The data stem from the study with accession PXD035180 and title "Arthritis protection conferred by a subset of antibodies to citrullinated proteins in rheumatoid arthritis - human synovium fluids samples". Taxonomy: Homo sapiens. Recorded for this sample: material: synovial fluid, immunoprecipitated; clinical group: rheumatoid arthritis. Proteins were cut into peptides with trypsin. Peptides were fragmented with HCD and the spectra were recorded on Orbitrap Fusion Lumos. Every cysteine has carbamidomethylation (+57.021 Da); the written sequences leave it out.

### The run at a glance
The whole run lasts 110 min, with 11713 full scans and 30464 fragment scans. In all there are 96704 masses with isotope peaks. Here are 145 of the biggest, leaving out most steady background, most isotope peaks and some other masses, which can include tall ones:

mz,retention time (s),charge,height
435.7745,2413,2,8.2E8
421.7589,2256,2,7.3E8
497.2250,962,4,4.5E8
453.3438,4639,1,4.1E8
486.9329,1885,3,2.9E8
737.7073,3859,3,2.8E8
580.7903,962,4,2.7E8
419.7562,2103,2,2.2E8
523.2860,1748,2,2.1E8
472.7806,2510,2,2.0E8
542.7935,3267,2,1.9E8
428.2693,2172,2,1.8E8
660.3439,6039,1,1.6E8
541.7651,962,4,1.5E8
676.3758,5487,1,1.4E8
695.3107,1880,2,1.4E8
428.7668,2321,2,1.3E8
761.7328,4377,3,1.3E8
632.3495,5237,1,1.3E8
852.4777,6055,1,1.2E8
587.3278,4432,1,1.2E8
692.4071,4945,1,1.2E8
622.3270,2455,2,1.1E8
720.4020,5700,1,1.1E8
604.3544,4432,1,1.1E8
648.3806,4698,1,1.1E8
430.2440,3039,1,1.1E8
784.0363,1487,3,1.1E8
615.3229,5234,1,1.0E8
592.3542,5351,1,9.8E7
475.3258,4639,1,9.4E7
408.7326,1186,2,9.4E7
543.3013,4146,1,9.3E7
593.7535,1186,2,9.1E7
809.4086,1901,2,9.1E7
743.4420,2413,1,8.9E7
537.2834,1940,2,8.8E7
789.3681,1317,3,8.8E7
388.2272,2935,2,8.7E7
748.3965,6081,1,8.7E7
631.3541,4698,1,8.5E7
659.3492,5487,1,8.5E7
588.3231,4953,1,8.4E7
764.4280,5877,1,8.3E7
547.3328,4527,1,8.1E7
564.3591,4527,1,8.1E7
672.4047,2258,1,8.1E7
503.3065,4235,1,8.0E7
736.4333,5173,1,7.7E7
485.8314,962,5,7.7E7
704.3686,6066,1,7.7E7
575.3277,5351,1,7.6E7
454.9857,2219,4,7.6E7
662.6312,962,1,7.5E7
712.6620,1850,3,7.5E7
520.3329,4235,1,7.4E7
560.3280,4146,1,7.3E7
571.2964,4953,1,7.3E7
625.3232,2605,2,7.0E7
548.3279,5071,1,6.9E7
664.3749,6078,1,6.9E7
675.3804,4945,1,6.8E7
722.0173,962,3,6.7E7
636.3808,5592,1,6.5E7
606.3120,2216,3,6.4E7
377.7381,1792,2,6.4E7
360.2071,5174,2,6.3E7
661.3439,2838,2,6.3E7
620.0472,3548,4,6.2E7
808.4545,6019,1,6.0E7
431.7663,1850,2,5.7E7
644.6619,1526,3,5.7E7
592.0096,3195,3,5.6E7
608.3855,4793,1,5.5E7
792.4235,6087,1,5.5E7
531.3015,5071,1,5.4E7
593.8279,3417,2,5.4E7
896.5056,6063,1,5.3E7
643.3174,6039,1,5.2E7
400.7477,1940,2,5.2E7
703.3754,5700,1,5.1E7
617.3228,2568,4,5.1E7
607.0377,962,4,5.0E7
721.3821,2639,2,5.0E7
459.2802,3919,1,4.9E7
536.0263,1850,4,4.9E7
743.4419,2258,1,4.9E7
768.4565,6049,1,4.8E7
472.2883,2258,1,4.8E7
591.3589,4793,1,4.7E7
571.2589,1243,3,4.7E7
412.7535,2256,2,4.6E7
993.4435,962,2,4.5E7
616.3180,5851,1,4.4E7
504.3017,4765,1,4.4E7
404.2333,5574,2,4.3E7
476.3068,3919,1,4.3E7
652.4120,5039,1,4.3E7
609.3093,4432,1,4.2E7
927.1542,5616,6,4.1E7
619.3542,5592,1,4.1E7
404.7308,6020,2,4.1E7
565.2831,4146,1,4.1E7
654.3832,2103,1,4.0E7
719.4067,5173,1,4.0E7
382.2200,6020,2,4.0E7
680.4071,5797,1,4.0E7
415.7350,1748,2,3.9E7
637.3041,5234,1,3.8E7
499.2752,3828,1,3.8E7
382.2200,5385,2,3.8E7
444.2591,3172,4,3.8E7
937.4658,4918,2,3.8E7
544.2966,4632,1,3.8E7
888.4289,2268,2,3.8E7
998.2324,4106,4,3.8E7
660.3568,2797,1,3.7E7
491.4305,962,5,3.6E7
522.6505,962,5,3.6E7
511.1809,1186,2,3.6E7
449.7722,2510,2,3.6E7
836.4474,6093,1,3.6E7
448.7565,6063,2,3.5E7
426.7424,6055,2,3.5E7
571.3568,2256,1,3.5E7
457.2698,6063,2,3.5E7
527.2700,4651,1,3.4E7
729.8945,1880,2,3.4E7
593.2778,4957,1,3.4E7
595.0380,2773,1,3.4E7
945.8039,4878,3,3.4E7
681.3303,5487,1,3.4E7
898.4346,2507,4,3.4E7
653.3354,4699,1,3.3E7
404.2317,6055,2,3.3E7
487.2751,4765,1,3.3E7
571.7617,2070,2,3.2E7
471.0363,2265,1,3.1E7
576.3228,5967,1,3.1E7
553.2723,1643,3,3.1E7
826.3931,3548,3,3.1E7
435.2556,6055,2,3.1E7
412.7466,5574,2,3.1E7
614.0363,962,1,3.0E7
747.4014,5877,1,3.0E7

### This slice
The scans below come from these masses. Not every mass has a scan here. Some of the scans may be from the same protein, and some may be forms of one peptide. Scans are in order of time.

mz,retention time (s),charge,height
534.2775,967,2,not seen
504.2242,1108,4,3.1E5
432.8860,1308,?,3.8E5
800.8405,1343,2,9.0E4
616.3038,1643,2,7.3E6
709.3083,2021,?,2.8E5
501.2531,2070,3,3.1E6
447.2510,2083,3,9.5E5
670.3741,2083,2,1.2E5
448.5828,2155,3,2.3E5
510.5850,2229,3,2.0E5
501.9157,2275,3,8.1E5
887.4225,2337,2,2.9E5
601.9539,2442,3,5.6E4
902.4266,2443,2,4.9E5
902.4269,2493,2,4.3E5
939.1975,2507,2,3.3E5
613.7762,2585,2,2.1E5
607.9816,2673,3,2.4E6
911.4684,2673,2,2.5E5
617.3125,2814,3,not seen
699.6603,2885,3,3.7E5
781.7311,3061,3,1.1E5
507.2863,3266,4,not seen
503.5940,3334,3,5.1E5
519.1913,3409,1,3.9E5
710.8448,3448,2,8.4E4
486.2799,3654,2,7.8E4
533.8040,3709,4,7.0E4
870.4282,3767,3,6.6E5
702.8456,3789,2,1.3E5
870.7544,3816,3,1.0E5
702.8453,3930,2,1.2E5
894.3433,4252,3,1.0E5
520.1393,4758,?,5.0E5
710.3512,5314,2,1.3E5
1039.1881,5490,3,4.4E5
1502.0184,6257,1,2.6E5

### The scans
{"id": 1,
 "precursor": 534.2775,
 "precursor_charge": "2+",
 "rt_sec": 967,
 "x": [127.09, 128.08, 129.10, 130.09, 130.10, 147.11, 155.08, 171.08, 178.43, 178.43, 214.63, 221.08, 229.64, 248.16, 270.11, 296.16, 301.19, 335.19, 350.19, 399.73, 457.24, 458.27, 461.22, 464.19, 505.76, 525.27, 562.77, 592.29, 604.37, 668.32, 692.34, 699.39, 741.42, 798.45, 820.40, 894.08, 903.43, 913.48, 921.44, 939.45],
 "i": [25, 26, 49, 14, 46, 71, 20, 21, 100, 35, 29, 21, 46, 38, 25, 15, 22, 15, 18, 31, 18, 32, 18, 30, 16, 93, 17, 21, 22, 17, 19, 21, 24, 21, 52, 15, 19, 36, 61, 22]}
Sequence: GPDGHKEVTK - very strong
Marked peaks:
- a2, 127.09
- y1-H2O, 129.10
- y1-NH3, 130.09
- y1, 147.11
- b2, 155.08
- y2, 248.16
- b3, 270.11
- y7(2+), 399.73
- y8(2+), 457.24
- b9(2+), 461.22
- b5, 464.19
- y9(2+), 505.76
- precursor-H2O(2+), 525.27
- b6, 592.29
- y5, 604.37
- y6, 741.42
- y7, 798.45
- b8, 820.40
- b9-H2O, 903.43
- y8, 913.48
- b9, 921.44

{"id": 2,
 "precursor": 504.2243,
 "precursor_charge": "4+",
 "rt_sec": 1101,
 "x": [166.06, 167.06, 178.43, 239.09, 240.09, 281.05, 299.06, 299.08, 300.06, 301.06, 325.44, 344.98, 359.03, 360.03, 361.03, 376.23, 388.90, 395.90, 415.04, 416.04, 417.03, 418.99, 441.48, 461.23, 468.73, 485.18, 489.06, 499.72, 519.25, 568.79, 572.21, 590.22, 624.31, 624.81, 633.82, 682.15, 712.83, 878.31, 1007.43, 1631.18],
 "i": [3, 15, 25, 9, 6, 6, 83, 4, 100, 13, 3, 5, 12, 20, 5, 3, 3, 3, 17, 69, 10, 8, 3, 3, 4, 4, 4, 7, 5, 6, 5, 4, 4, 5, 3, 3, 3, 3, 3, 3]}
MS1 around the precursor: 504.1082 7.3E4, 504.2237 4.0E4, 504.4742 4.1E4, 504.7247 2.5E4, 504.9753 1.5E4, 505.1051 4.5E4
Sequence: [+27.9949]-HSSYSCQVTHEGHTVEK - very weak or HS[+27.9949]SYSCQVTHEGHTVEK - very weak or HSS[+27.9949]YSCQVTHEGHTVEK - very weak
Marked peaks under the best match:
- b1, 166.06
- y8(2+), 468.73
- b4-H2O, 485.18
- precursor-H2O(4+), 499.72
- y9(2+), 519.25
- y10(2+), 568.79
- b5-H2O, 572.21
- b5, 590.22
- y11-NH3(2+), 624.31
- y11-NH3(2+) isotope, 624.81
- y12(2+), 712.83
- b7, 878.31

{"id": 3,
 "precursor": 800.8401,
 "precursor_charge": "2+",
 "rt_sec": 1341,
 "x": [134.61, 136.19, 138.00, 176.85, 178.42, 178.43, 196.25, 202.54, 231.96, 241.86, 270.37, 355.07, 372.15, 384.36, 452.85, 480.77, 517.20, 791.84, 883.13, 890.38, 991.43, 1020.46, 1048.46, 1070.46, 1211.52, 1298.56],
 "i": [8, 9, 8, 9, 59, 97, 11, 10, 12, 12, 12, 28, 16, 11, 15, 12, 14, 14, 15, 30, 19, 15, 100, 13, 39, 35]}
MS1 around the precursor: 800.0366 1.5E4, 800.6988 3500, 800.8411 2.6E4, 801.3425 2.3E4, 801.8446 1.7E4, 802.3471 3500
Sequence: GGSTSYGTGS[+27.9949]ETESPR - very weak or GGSTSYGTGSETES[+27.9949]PR - very weak or GGSTSYGTGSET[+27.9949]ESPR - very weak
Marked peaks under the best match:
- b5-H2O, 372.15
- precursor-H2O(2+), 791.84
- y8, 890.38
- y9, 991.43
- y10, 1048.46
- y11, 1211.52
- y12, 1298.56

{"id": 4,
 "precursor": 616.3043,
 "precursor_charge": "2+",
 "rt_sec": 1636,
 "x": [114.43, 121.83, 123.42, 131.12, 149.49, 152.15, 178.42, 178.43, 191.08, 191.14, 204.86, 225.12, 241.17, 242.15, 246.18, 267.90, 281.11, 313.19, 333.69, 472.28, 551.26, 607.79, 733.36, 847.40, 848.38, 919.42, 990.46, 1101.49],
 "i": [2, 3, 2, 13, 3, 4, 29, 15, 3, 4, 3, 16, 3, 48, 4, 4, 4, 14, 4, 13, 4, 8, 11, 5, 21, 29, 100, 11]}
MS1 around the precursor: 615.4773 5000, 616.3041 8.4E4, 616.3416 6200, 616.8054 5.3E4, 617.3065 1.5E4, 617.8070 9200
Sequence: none found

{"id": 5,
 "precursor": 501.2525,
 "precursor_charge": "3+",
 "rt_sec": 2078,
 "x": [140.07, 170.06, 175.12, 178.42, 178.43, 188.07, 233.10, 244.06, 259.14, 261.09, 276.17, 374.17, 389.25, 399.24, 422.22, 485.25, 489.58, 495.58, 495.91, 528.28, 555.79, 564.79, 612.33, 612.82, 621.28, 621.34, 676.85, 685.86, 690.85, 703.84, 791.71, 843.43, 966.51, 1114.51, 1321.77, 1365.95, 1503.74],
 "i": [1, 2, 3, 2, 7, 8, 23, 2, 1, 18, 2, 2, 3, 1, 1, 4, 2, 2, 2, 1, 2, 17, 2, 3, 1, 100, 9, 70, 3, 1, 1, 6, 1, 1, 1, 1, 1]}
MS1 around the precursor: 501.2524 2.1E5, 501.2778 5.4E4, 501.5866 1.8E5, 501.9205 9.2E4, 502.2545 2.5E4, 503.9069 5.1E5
Sequence: MELERPGGNEITR - very strong
Marked peaks:
- y1, 175.12
- a2, 233.10
- y2-NH3, 259.14
- b2, 261.09
- y2, 276.17
- b3, 374.17
- y3, 389.25
- LER internal, 399.24
- y8(2+), 422.22
- precursor-NH3(3+), 495.58
- precursor-NH3(3+) isotope, 495.91
- ELER internal, 528.28
- y10-H2O(2+), 555.79
- y10(2+), 564.79
- y11-H2O(2+), 612.33
- y11-NH3(2+), 612.82
- y11(2+), 621.34
- y12-H2O(2+), 676.85
- y12(2+), 685.86
- y8, 843.43

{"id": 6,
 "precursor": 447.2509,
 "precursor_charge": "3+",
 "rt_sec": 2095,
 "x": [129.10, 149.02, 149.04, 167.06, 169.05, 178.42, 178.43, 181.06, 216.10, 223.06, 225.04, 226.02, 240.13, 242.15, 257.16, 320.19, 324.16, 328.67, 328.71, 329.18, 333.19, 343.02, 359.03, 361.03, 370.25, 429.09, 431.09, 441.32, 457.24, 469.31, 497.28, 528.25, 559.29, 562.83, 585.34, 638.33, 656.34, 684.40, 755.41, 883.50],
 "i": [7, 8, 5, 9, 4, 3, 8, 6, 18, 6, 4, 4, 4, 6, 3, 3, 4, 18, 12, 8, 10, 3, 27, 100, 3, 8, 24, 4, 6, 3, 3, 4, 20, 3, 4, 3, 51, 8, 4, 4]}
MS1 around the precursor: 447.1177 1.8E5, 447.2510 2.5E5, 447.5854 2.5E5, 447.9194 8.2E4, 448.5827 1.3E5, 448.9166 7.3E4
Sequence: SQLQKVPPEWK - very strong
Marked peaks:
- y1-H2O, 129.10
- b2, 216.10
- PPE internal, 324.16
- y5(2+), 328.67
- b3, 329.18
- y2, 333.19
- LQK internal, 370.25
- b4, 457.24
- LQKV internal, 469.31
- y8-H2O(2+), 497.28
- y4, 559.29
- y9(2+), 562.83
- b5, 585.34
- y5-H2O, 638.33
- y5, 656.34
- b6, 684.40
- y6, 755.41
- y7, 883.50

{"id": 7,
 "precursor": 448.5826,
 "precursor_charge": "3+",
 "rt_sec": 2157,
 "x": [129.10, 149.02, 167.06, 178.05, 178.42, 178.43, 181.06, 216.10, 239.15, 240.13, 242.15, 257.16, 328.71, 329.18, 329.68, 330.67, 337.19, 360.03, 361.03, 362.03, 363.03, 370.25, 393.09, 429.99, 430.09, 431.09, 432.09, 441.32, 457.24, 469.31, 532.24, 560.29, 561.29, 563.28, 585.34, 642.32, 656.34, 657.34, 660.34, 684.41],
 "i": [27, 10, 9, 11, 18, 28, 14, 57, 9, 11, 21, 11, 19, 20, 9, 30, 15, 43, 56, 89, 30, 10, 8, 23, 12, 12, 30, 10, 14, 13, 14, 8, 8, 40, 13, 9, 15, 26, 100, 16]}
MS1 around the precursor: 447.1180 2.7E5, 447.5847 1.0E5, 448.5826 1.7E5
Against scan 6, the neutral mass is about 4.00 Da heavier. The peaks in common include scan 6's b2, b3, b4, b5 and b6. Moved by the same mass, divided by the ion's charge: that scan's y2 to 337.19, y4 to 563.28, y5 to 660.34, y5(2+) to 330.67.
Sequence: SQLQKVPPEW[+3.9949]K - strong
Marked peaks:
- y1-H2O, 129.10
- b2, 216.10
- b3, 329.18
- y5(2+), 330.67
- y2, 337.19
- LQK internal, 370.25
- b4, 457.24
- LQKV internal, 469.31
- y4, 563.28
- b5, 585.34
- y5-H2O, 642.32
- y5, 660.34
- b6, 684.41

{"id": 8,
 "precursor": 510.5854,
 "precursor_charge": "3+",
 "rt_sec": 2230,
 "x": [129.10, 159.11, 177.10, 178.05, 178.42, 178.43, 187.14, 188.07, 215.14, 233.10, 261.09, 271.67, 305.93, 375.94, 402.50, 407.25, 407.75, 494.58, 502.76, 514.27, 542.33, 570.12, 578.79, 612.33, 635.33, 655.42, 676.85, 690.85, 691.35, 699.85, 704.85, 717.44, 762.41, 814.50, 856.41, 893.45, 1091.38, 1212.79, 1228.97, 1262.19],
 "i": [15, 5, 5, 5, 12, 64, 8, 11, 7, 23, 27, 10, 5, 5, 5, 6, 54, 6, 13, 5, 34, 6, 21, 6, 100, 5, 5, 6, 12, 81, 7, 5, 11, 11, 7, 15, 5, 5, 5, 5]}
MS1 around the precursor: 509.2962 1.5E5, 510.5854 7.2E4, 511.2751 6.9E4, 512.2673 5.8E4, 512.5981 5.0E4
Sequence: MELERPGGNEIT[+27.9949]R - very weak
Marked peaks:
- a2, 233.10
- b2, 261.09
- y9(2+), 514.27
- y10(2+), 578.79
- y11(2+), 635.33
- y12-H2O(2+), 690.85
- y12-NH3(2+), 691.35
- y12(2+), 699.85

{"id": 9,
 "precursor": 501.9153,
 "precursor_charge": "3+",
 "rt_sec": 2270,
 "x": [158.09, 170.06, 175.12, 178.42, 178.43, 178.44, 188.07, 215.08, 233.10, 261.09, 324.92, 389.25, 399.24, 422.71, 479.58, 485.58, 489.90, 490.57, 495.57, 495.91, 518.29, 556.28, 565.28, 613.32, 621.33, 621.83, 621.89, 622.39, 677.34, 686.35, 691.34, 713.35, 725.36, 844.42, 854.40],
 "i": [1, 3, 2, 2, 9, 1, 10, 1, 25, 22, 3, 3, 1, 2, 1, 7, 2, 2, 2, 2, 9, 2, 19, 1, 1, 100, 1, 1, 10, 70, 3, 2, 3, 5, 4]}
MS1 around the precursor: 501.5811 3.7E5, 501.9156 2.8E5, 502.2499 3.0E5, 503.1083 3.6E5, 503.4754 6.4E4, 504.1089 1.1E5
Sequence: not identified

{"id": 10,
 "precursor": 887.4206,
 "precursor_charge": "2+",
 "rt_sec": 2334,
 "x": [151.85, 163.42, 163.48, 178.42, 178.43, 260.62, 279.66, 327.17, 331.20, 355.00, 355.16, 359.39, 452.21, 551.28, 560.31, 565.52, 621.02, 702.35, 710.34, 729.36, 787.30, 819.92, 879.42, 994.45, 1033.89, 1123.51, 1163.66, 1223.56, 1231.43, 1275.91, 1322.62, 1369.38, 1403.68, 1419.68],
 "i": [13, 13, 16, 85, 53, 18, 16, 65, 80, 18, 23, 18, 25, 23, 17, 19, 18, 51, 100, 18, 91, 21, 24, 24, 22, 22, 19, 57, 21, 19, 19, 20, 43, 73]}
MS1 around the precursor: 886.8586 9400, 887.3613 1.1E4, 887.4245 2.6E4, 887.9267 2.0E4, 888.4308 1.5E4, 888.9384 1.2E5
Sequence: VDGT[-18.0106]PVTQGM[+15.9949]ETTQPSK - very weak or VD[-18.0106]GTPVTQGM[+15.9949]ETTQPSK - very weak
Marked peaks under the best match:
- a4, 327.17
- y3, 331.20
- b4, 355.16
- b5, 452.21
- b6, 551.28
- y5, 560.31
- y13(2+), 710.34
- y9, 994.45
- y11, 1223.56
- y12, 1322.62
- y13, 1419.68

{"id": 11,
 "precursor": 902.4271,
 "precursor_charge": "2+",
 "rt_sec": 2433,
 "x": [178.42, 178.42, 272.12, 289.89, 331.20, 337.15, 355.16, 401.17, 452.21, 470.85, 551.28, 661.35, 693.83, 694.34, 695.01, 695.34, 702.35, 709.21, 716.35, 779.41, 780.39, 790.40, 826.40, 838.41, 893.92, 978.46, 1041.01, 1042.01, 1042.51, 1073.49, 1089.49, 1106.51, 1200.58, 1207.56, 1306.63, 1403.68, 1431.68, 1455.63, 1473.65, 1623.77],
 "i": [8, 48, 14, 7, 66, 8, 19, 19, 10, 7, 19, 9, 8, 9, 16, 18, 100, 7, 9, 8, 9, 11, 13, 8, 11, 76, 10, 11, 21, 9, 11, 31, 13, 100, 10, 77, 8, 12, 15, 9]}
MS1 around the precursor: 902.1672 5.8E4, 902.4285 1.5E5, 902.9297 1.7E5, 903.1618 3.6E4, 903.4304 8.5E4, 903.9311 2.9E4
Sequence: VDGT[+27.9949]PVTQGMETTQPSK - strong
Marked peaks:
- b3, 272.12
- y3, 331.20
- b4, 401.17
- y8-H2O(2+), 452.21
- y6, 661.35
- y13-NH3(2+), 693.83
- y13(2+), 702.35
- y7, 790.40
- b8, 826.40
- precursor-NH3(2+), 893.92
- y9, 978.46
- y10-NH3, 1089.49
- y10, 1106.51
- y11, 1207.56
- y12, 1306.63
- y13, 1403.68
- b14-H2O, 1455.63
- b14, 1473.65

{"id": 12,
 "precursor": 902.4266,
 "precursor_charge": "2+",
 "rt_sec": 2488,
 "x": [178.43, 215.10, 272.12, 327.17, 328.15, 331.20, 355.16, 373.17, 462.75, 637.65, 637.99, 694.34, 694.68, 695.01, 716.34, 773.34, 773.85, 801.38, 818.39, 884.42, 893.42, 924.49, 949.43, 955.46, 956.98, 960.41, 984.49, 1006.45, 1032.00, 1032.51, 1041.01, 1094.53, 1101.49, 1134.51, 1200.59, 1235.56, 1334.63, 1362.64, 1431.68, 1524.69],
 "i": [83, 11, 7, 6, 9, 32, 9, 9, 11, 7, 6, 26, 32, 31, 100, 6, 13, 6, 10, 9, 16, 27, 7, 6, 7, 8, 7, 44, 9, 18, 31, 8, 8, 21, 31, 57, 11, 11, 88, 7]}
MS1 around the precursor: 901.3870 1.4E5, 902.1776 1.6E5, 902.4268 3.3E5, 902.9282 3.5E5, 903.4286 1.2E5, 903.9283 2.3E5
Sequence: VDGTPVTQGMET[+27.9949]TQPSK - weak or VDGTPVTQGMETT[+27.9949]QPSK - weak
Marked peaks under the best match:
- b2, 215.10
- b3, 272.12
- TQP internal, 327.17
- y3, 331.20
- b4-H2O, 355.16
- b4, 373.17
- y13(2+), 716.34
- y7, 818.39
- precursor-H2O(2+), 893.42
- y8, 949.43
- y9, 1006.45
- y10, 1134.51
- y11, 1235.56
- y12, 1334.63
- y13, 1431.68

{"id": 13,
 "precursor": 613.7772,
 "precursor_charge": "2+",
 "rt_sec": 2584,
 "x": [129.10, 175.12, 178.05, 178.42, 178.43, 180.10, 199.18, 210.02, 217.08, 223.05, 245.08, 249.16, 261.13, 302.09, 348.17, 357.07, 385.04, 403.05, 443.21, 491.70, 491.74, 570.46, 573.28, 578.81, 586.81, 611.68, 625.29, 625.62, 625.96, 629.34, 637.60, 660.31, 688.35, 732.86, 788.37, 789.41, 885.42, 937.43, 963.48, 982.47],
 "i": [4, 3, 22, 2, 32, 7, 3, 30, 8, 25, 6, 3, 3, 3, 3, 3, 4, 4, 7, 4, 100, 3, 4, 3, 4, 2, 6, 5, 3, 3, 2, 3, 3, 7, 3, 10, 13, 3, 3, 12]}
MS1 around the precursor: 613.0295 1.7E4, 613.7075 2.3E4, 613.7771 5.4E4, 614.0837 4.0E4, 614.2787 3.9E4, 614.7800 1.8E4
Sequence: no peptide assigned

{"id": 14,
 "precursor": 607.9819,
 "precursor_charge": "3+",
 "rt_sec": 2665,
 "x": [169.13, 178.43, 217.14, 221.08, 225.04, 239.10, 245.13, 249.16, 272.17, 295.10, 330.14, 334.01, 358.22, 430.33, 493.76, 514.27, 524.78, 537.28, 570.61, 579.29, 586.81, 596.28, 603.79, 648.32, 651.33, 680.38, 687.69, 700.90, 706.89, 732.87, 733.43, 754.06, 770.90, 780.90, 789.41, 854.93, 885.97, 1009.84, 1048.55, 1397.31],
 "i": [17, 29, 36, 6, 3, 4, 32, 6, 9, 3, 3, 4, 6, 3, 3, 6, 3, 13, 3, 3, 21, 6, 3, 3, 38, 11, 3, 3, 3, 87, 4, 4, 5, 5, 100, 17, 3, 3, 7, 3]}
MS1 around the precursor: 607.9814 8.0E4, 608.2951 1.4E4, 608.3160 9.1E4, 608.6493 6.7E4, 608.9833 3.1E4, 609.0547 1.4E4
Sequence: LMIYEVSNRPSGVSNR - strong
Marked peaks:
- a2, 217.14
- b2, 245.13
- b3, 358.22
- y9(2+), 493.76
- y5-H2O, 514.27
- y10(2+), 537.28
- y11(2+), 586.81
- y12(2+), 651.33
- y13(2+), 732.87
- y14-NH3(2+), 780.90
- y14(2+), 789.41
- y15(2+), 854.93

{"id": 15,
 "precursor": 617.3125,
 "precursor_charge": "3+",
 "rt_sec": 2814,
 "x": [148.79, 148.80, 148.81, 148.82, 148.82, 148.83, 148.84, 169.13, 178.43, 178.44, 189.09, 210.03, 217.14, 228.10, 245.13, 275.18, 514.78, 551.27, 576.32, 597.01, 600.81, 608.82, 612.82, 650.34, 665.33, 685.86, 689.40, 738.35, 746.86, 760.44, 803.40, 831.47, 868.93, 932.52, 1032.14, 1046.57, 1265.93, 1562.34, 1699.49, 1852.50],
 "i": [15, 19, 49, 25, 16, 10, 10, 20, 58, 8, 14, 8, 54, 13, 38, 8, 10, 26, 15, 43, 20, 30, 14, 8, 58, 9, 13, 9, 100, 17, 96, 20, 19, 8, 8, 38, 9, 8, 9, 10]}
Sequence: LMIYEVSNRPSGVS[+27.9949]NR - very weak or LMIYEVS[+27.9949]NRPSGVSNR - very weak or LMIYEVSNRPS[+27.9949]GVSNR - very weak
Marked peaks under the best match:
- a2, 217.14
- b2, 245.13
- y10(2+), 551.27
- y11(2+), 600.81
- y12(2+), 665.33
- y13-NH3(2+), 738.35
- y13(2+), 746.86
- y14(2+), 803.40
- y15(2+), 868.93

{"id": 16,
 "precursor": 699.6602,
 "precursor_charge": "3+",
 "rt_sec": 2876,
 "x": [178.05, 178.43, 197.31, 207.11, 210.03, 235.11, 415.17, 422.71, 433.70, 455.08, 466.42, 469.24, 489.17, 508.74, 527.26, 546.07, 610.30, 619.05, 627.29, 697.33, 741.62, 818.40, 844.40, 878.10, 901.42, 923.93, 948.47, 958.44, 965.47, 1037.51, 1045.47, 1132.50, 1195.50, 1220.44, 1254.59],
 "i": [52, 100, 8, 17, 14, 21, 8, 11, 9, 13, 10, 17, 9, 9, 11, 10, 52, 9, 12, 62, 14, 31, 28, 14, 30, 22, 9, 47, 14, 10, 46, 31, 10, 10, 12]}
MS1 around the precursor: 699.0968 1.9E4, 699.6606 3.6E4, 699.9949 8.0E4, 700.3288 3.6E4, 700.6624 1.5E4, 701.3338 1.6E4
Sequence: SSSKGSLGGGFSSGGFSGGSFSR - strong
Marked peaks:
- FS-CO internal, 207.11
- FS internal, 235.11
- y8(2+), 422.71
- y6, 610.30
- b15(2+), 627.29
- y7, 697.33
- b10, 818.40
- y8, 844.40
- y9, 901.42
- y10, 958.44
- b11, 965.47
- y11, 1045.47
- y12, 1132.50

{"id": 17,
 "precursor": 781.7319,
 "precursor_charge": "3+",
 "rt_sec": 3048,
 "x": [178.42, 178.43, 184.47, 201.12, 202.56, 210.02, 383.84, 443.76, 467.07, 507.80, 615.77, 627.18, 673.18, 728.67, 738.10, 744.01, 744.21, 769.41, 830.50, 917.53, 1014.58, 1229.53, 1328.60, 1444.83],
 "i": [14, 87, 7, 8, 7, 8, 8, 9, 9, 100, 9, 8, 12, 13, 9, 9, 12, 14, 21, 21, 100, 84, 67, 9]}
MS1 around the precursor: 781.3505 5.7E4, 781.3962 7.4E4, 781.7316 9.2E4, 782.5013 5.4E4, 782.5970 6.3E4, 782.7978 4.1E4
Sequence: no confident match

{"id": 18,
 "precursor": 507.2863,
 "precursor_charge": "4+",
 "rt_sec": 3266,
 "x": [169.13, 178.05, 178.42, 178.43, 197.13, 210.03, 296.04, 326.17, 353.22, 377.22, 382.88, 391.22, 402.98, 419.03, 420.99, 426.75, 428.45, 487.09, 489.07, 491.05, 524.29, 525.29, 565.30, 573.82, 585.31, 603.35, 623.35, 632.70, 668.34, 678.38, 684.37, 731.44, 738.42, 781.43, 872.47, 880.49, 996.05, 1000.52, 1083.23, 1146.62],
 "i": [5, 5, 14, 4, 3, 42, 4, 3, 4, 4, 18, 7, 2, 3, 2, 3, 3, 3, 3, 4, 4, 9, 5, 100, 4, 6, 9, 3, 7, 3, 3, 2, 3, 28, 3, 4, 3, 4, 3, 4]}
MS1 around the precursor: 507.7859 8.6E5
Sequence: MKPVPDLVPGNFKSQLQK - strong
Marked peaks:
- PV-CO internal, 169.13
- PV internal, 197.13
- PDL internal, 326.17
- y10(3+), 382.88
- b7(2+), 391.22
- y14(3+), 524.29
- y9(2+), 525.29
- y10-NH3(2+), 565.30
- y10(2+), 573.82
- y5, 603.35
- y11(2+), 623.35
- b6, 668.34
- y6, 731.44
- b7, 781.43
- b8, 880.49
- y10, 1146.62

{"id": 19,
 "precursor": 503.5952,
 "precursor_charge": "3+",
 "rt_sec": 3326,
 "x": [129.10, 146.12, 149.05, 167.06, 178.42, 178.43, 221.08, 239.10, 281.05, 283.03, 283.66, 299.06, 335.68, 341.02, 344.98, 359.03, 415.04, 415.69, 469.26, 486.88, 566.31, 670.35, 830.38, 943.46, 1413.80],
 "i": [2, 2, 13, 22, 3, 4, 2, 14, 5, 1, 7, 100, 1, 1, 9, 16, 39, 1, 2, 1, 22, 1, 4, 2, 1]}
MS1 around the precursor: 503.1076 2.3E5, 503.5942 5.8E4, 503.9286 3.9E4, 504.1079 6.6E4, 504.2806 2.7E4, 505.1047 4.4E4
Sequence: IKNQADCIPFFR - strong
Marked peaks:
- y4(2+), 283.66
- b6(2+), 335.68
- b7(2+), 415.69
- y3, 469.26
- y4, 566.31
- b6, 670.35
- b7, 830.38
- b8, 943.46

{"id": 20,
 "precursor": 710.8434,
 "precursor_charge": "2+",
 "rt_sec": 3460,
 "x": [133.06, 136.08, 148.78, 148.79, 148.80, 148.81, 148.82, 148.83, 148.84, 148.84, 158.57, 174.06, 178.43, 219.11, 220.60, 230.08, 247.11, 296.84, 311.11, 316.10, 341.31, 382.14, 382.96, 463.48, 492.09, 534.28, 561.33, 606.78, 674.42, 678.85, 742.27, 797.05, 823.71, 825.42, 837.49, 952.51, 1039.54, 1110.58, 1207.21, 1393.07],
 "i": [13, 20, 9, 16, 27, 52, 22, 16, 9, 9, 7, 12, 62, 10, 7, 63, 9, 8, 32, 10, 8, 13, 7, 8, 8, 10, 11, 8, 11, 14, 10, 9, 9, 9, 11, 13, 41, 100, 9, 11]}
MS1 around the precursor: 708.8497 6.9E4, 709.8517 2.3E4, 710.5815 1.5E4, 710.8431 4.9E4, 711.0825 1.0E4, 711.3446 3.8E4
Sequence: YM[+15.9949]ASS[+27.9949]YLTLTAR - strong
Marked peaks:
- Imm-Y, 136.08
- b2-CH4SO, 247.11
- b2, 311.11
- b3, 382.14
- y5, 561.33
- y6, 674.42
- precursor-CH4SO(2+), 678.85
- y7, 837.49
- y8, 952.51
- y9, 1039.54
- y10, 1110.58

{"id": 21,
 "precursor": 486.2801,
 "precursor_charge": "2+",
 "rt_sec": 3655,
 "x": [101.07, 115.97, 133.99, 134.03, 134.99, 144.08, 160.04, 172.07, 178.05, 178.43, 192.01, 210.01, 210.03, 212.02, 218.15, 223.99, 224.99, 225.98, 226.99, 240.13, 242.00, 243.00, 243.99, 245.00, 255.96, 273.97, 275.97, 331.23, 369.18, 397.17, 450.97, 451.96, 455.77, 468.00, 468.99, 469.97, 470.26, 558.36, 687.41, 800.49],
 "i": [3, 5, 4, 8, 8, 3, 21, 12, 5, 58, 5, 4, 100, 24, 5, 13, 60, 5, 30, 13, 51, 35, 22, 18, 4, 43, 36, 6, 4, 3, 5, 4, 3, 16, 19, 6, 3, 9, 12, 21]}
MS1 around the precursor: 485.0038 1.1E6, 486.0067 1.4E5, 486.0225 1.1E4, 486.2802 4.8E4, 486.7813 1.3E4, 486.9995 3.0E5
Sequence: no confident match

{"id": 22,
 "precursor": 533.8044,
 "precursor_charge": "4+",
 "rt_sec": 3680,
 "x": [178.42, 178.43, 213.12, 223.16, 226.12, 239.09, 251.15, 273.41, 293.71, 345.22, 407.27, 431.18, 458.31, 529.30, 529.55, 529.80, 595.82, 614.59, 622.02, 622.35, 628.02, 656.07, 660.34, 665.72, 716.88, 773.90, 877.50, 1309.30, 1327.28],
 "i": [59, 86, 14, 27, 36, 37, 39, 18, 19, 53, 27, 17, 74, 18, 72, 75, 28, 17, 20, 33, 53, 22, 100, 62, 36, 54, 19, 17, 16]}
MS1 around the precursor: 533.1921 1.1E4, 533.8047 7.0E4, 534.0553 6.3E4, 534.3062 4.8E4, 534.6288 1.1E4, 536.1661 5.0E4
Sequence: HLQLAIRNDEELNKLLGR - very strong
Marked peaks:
- a2, 223.16
- b2, 251.15
- y5(2+), 293.71
- y3, 345.22
- y7(2+), 407.27
- y4, 458.31
- precursor-H2O(4+), 529.30
- precursor-NH3(4+), 529.55
- precursor-NH3(4+) isotope, 529.80
- b10(2+), 595.82
- y16(3+), 628.02
- b11(2+), 660.34
- y17(3+), 665.72
- b12(2+), 716.88
- b13(2+), 773.90
- y15(2+), 877.50

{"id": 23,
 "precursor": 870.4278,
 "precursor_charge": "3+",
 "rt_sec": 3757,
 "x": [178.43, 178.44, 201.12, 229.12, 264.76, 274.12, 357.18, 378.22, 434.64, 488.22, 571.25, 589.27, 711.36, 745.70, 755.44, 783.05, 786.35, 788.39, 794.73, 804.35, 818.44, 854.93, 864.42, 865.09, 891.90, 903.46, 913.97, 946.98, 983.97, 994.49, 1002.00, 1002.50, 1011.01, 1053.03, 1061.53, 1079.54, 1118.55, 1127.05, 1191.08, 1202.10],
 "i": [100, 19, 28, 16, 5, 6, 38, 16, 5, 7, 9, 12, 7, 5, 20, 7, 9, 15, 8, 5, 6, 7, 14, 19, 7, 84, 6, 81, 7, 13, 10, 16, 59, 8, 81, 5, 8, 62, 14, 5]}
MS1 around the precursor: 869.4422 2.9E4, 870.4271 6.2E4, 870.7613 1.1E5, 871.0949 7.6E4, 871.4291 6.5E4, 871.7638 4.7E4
Sequence: DIQMTQTPSSLSASLGDRVSISCR - strong
Marked peaks:
- a2, 201.12
- b2, 229.12
- b3, 357.18
- b4, 488.22
- b5-H2O, 571.25
- b5, 589.27
- precursor-H2O(3+), 864.42
- y18(2+), 946.98
- b19(2+), 994.49
- y19-H2O(2+), 1002.00
- y19-NH3(2+), 1002.50
- y19(2+), 1011.01
- y20-NH3(2+), 1053.03
- y20(2+), 1061.53
- y21-NH3(2+), 1118.55
- y21(2+), 1127.05
- y22(2+), 1191.08

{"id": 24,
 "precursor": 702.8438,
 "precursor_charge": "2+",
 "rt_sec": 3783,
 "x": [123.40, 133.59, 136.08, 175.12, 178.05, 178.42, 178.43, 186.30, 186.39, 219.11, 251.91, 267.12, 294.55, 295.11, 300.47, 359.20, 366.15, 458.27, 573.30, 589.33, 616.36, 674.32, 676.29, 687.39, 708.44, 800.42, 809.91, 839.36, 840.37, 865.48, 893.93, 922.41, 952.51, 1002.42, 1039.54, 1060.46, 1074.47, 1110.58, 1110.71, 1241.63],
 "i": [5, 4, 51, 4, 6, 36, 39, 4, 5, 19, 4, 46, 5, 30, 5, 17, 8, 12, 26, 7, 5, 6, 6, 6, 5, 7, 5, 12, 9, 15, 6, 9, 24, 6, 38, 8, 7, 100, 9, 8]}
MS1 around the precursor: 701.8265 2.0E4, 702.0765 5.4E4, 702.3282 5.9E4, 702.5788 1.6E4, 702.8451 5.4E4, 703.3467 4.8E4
Sequence: YMASSYLTLT[+27.9949]AR - weak or YMASSYLT[+27.9949]LTAR - weak
Marked peaks under the best match:
- Imm-Y, 136.08
- y1, 175.12
- a2, 267.12
- b2, 295.11
- b3, 366.15
- y5, 589.33
- y7, 865.48
- y8, 952.51
- y9, 1039.54
- y10, 1110.58
- y11, 1241.63

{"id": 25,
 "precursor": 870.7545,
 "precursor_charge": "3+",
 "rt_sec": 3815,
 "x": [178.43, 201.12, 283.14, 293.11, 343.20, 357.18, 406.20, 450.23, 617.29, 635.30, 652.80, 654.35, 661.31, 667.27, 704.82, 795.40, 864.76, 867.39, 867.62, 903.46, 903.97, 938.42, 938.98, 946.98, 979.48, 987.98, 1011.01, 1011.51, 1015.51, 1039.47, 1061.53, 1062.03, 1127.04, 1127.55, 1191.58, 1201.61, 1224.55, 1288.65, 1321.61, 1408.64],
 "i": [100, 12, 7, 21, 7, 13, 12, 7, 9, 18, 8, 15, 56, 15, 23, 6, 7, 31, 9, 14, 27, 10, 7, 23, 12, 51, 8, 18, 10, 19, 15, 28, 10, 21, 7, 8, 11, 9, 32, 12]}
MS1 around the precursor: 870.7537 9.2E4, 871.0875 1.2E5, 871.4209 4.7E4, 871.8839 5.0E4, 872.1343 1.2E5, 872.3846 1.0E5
Relative to scan 23, the neutral mass is about 0.98 Da heavier. Shared peaks include that scan's b3 and y18(2+). Moved by the same mass, divided by the ion's charge: scan 23's y19(2+) to 1011.51, y20(2+) to 1062.03, y21(2+) to 1127.55, y22(2+) to 1191.58.
Sequence: DIQMTQ[+0.9840]TPSSLSASLGDRVSISCR - weak
Marked peaks:
- a2, 201.12
- b3, 357.18
- y15-H2O(2+), 795.40
- precursor-H2O(3+), 864.76
- y18(2+), 946.98
- y19(2+), 1011.51
- y20(2+), 1062.03
- y21(2+), 1127.55
- y22(2+), 1191.58

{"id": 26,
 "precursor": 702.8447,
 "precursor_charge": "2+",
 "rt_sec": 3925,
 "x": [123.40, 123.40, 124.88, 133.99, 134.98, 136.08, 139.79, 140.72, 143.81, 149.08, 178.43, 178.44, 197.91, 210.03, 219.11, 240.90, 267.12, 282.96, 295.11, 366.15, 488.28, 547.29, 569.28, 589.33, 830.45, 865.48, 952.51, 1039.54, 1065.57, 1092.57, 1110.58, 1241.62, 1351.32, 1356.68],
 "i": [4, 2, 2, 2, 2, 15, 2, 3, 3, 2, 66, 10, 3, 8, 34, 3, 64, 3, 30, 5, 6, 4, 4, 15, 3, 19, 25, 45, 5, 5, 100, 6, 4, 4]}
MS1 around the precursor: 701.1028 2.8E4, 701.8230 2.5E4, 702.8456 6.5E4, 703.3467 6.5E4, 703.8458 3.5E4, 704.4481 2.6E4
Relative to scan 20, this peptide measures about 16.00 Da lighter. Recurring here: scan 20's y8, y9 and y10. Moved by the same mass: that scan's b2 to 295.11, b3 to 366.15.
Sequence: YMASSYLTLT[+27.9949]AR - strong
Marked peaks:
- Imm-Y, 136.08
- a2, 267.12
- b2, 295.11
- b3, 366.15
- y4, 488.28
- y5, 589.33
- y7, 865.48
- y8, 952.51
- y9, 1039.54
- y10-H2O, 1092.57
- y10, 1110.58
- y11, 1241.62

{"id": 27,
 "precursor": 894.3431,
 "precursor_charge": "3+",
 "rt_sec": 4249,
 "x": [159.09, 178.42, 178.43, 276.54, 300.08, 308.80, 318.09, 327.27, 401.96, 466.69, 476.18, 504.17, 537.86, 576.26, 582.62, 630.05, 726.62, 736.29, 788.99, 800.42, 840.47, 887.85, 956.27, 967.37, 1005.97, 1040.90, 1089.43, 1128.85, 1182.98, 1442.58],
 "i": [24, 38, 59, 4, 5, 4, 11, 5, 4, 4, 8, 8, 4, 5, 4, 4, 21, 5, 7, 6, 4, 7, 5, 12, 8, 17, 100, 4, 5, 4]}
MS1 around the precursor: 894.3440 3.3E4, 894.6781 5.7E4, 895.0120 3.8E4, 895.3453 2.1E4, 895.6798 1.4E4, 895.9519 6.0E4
Sequence: DSDWPFCSDEDWNYKCPSGCR - strong
Marked peaks:
- Imm-W, 159.09
- b3-H2O, 300.08
- b3, 318.09
- a4, 476.18
- b4, 504.17
- y5, 576.26
- y6, 736.29
- y15(2+), 967.37
- y16(2+), 1040.90
- y17(2+), 1089.43

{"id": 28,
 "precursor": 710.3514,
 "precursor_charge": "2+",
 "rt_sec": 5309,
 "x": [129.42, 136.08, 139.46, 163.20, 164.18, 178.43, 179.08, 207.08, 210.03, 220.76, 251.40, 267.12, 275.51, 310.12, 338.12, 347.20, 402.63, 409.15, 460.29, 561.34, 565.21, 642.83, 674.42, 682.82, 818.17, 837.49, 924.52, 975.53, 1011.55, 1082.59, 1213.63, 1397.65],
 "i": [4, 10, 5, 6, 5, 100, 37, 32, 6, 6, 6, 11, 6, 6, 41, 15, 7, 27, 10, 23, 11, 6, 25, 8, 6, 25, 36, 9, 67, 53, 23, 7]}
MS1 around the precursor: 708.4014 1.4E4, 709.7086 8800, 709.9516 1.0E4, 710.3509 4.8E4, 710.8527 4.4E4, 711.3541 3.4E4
Compared with scan 20, the neutral mass is about 0.98 Da lighter. Shared peaks include that scan's y5, y6 and y7.
Sequence: [+43.0058]-YMASSYLTLTAR - strong
Marked peaks:
- Imm-Y, 136.08
- a1, 179.08
- b1, 207.08
- a2, 310.12
- b2, 338.12
- y3, 347.20
- b3, 409.15
- y4, 460.29
- y5, 561.34
- b5-H2O, 565.21
- y6, 674.42
- y7, 837.49
- y8, 924.52
- y9, 1011.55
- y10, 1082.59
- y11, 1213.63

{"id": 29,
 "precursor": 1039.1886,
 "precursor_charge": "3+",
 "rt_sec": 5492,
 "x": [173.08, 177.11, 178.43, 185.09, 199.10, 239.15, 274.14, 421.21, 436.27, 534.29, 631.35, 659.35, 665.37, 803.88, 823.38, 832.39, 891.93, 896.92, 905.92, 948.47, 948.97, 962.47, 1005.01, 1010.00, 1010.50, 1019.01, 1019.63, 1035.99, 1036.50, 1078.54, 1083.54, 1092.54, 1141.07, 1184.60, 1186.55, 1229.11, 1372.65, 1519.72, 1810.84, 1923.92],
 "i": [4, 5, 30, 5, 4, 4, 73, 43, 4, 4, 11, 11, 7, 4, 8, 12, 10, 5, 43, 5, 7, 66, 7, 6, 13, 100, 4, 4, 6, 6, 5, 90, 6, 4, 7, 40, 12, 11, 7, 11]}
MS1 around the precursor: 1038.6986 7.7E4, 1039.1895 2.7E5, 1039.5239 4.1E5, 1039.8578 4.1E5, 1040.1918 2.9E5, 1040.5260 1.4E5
Sequence: GGYHDNHIVIRWFWAAVERFNNEQR as its M+1 isotope - very weak
Marked peaks:
- b16(2+), 962.47
- y15(2+), 1005.01
- y12, 1519.72
- b16, 1923.92

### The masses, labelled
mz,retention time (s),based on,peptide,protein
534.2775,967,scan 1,GPDGHKEVTK,FGA
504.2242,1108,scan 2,[+27.9949]-HSSYSCQVTHEGHTVEK (only a guess),-
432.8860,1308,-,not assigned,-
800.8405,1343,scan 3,GGSTSYGTGS[+27.9949]ETESPR (only a guess),"FGA, if the peptide is right"
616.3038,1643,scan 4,not assigned,-
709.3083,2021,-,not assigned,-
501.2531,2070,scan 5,MELERPGGNEITR,FGA
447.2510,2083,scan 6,SQLQKVPPEWK,FGA
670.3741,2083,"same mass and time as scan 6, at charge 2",SQLQKVPPEWK,FGA
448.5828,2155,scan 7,SQLQKVPPEW[+3.9949]K,FGA
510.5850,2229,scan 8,MELERPGGNEIT[+27.9949]R (only a guess),"FGA, if the peptide is right"
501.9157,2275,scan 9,not assigned,-
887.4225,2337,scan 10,VDGT[-18.0106]PVTQGM[+15.9949]ETTQPSK (only a guess),-
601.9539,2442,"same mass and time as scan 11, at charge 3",VDGT[+27.9949]PVTQGMETTQPSK,-
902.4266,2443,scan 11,VDGT[+27.9949]PVTQGMETTQPSK,-
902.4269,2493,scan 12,VDGTPVTQGMET[+27.9949]TQPSK (site uncertain),-
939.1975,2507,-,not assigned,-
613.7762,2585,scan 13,not assigned,-
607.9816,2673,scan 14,LMIYEVSNRPSGVSNR,IGLV2-14
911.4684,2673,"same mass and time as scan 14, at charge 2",LMIYEVSNRPSGVSNR,IGLV2-14
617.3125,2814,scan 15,LMIYEVSNRPSGVS[+27.9949]NR (only a guess),"IGLV2-14, if the peptide is right"
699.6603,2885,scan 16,SSSKGSLGGGFSSGGFSGGSFSR,"KRT10 (or a close relative), a contaminant"
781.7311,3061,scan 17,not assigned,-
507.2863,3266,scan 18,MKPVPDLVPGNFKSQLQK,FGA
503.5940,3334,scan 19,IKNQADCIPFFR,MPO
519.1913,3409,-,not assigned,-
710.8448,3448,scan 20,YM[+15.9949]ASS[+27.9949]YLTLTAR,-
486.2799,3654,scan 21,not assigned,-
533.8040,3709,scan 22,HLQLAIRNDEELNKLLGR,H2AC6 (or a close relative)
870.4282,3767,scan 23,DIQMTQTPSSLSASLGDRVSISCR,-
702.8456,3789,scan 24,YMASSYLTLT[+27.9949]AR (site uncertain),-
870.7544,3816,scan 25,DIQMTQ[+0.9840]TPSSLSASLGDRVSISCR (uncertain),-
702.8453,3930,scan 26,YMASSYLTLT[+27.9949]AR,-
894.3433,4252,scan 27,DSDWPFCSDEDWNYKCPSGCR,FGA
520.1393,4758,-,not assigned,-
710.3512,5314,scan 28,[+43.0058]-YMASSYLTLTAR,-
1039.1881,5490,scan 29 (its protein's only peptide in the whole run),GGYHDNHIVIRWFWAAVERFNNEQR as its M+1 isotope (only a guess),"HECW2, if the peptide is right (rests on one peptide)"
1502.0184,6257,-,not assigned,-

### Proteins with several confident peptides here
- Scans 1, 5, 6, 7, 18 and 27: 5 peptides of Fibrinogen alpha chain (FGA, P02671). These scans cover residues 49-69, 226-249, 259-271 and 471-480 of its 866 residues. Scans 3 and 8 may belong here too.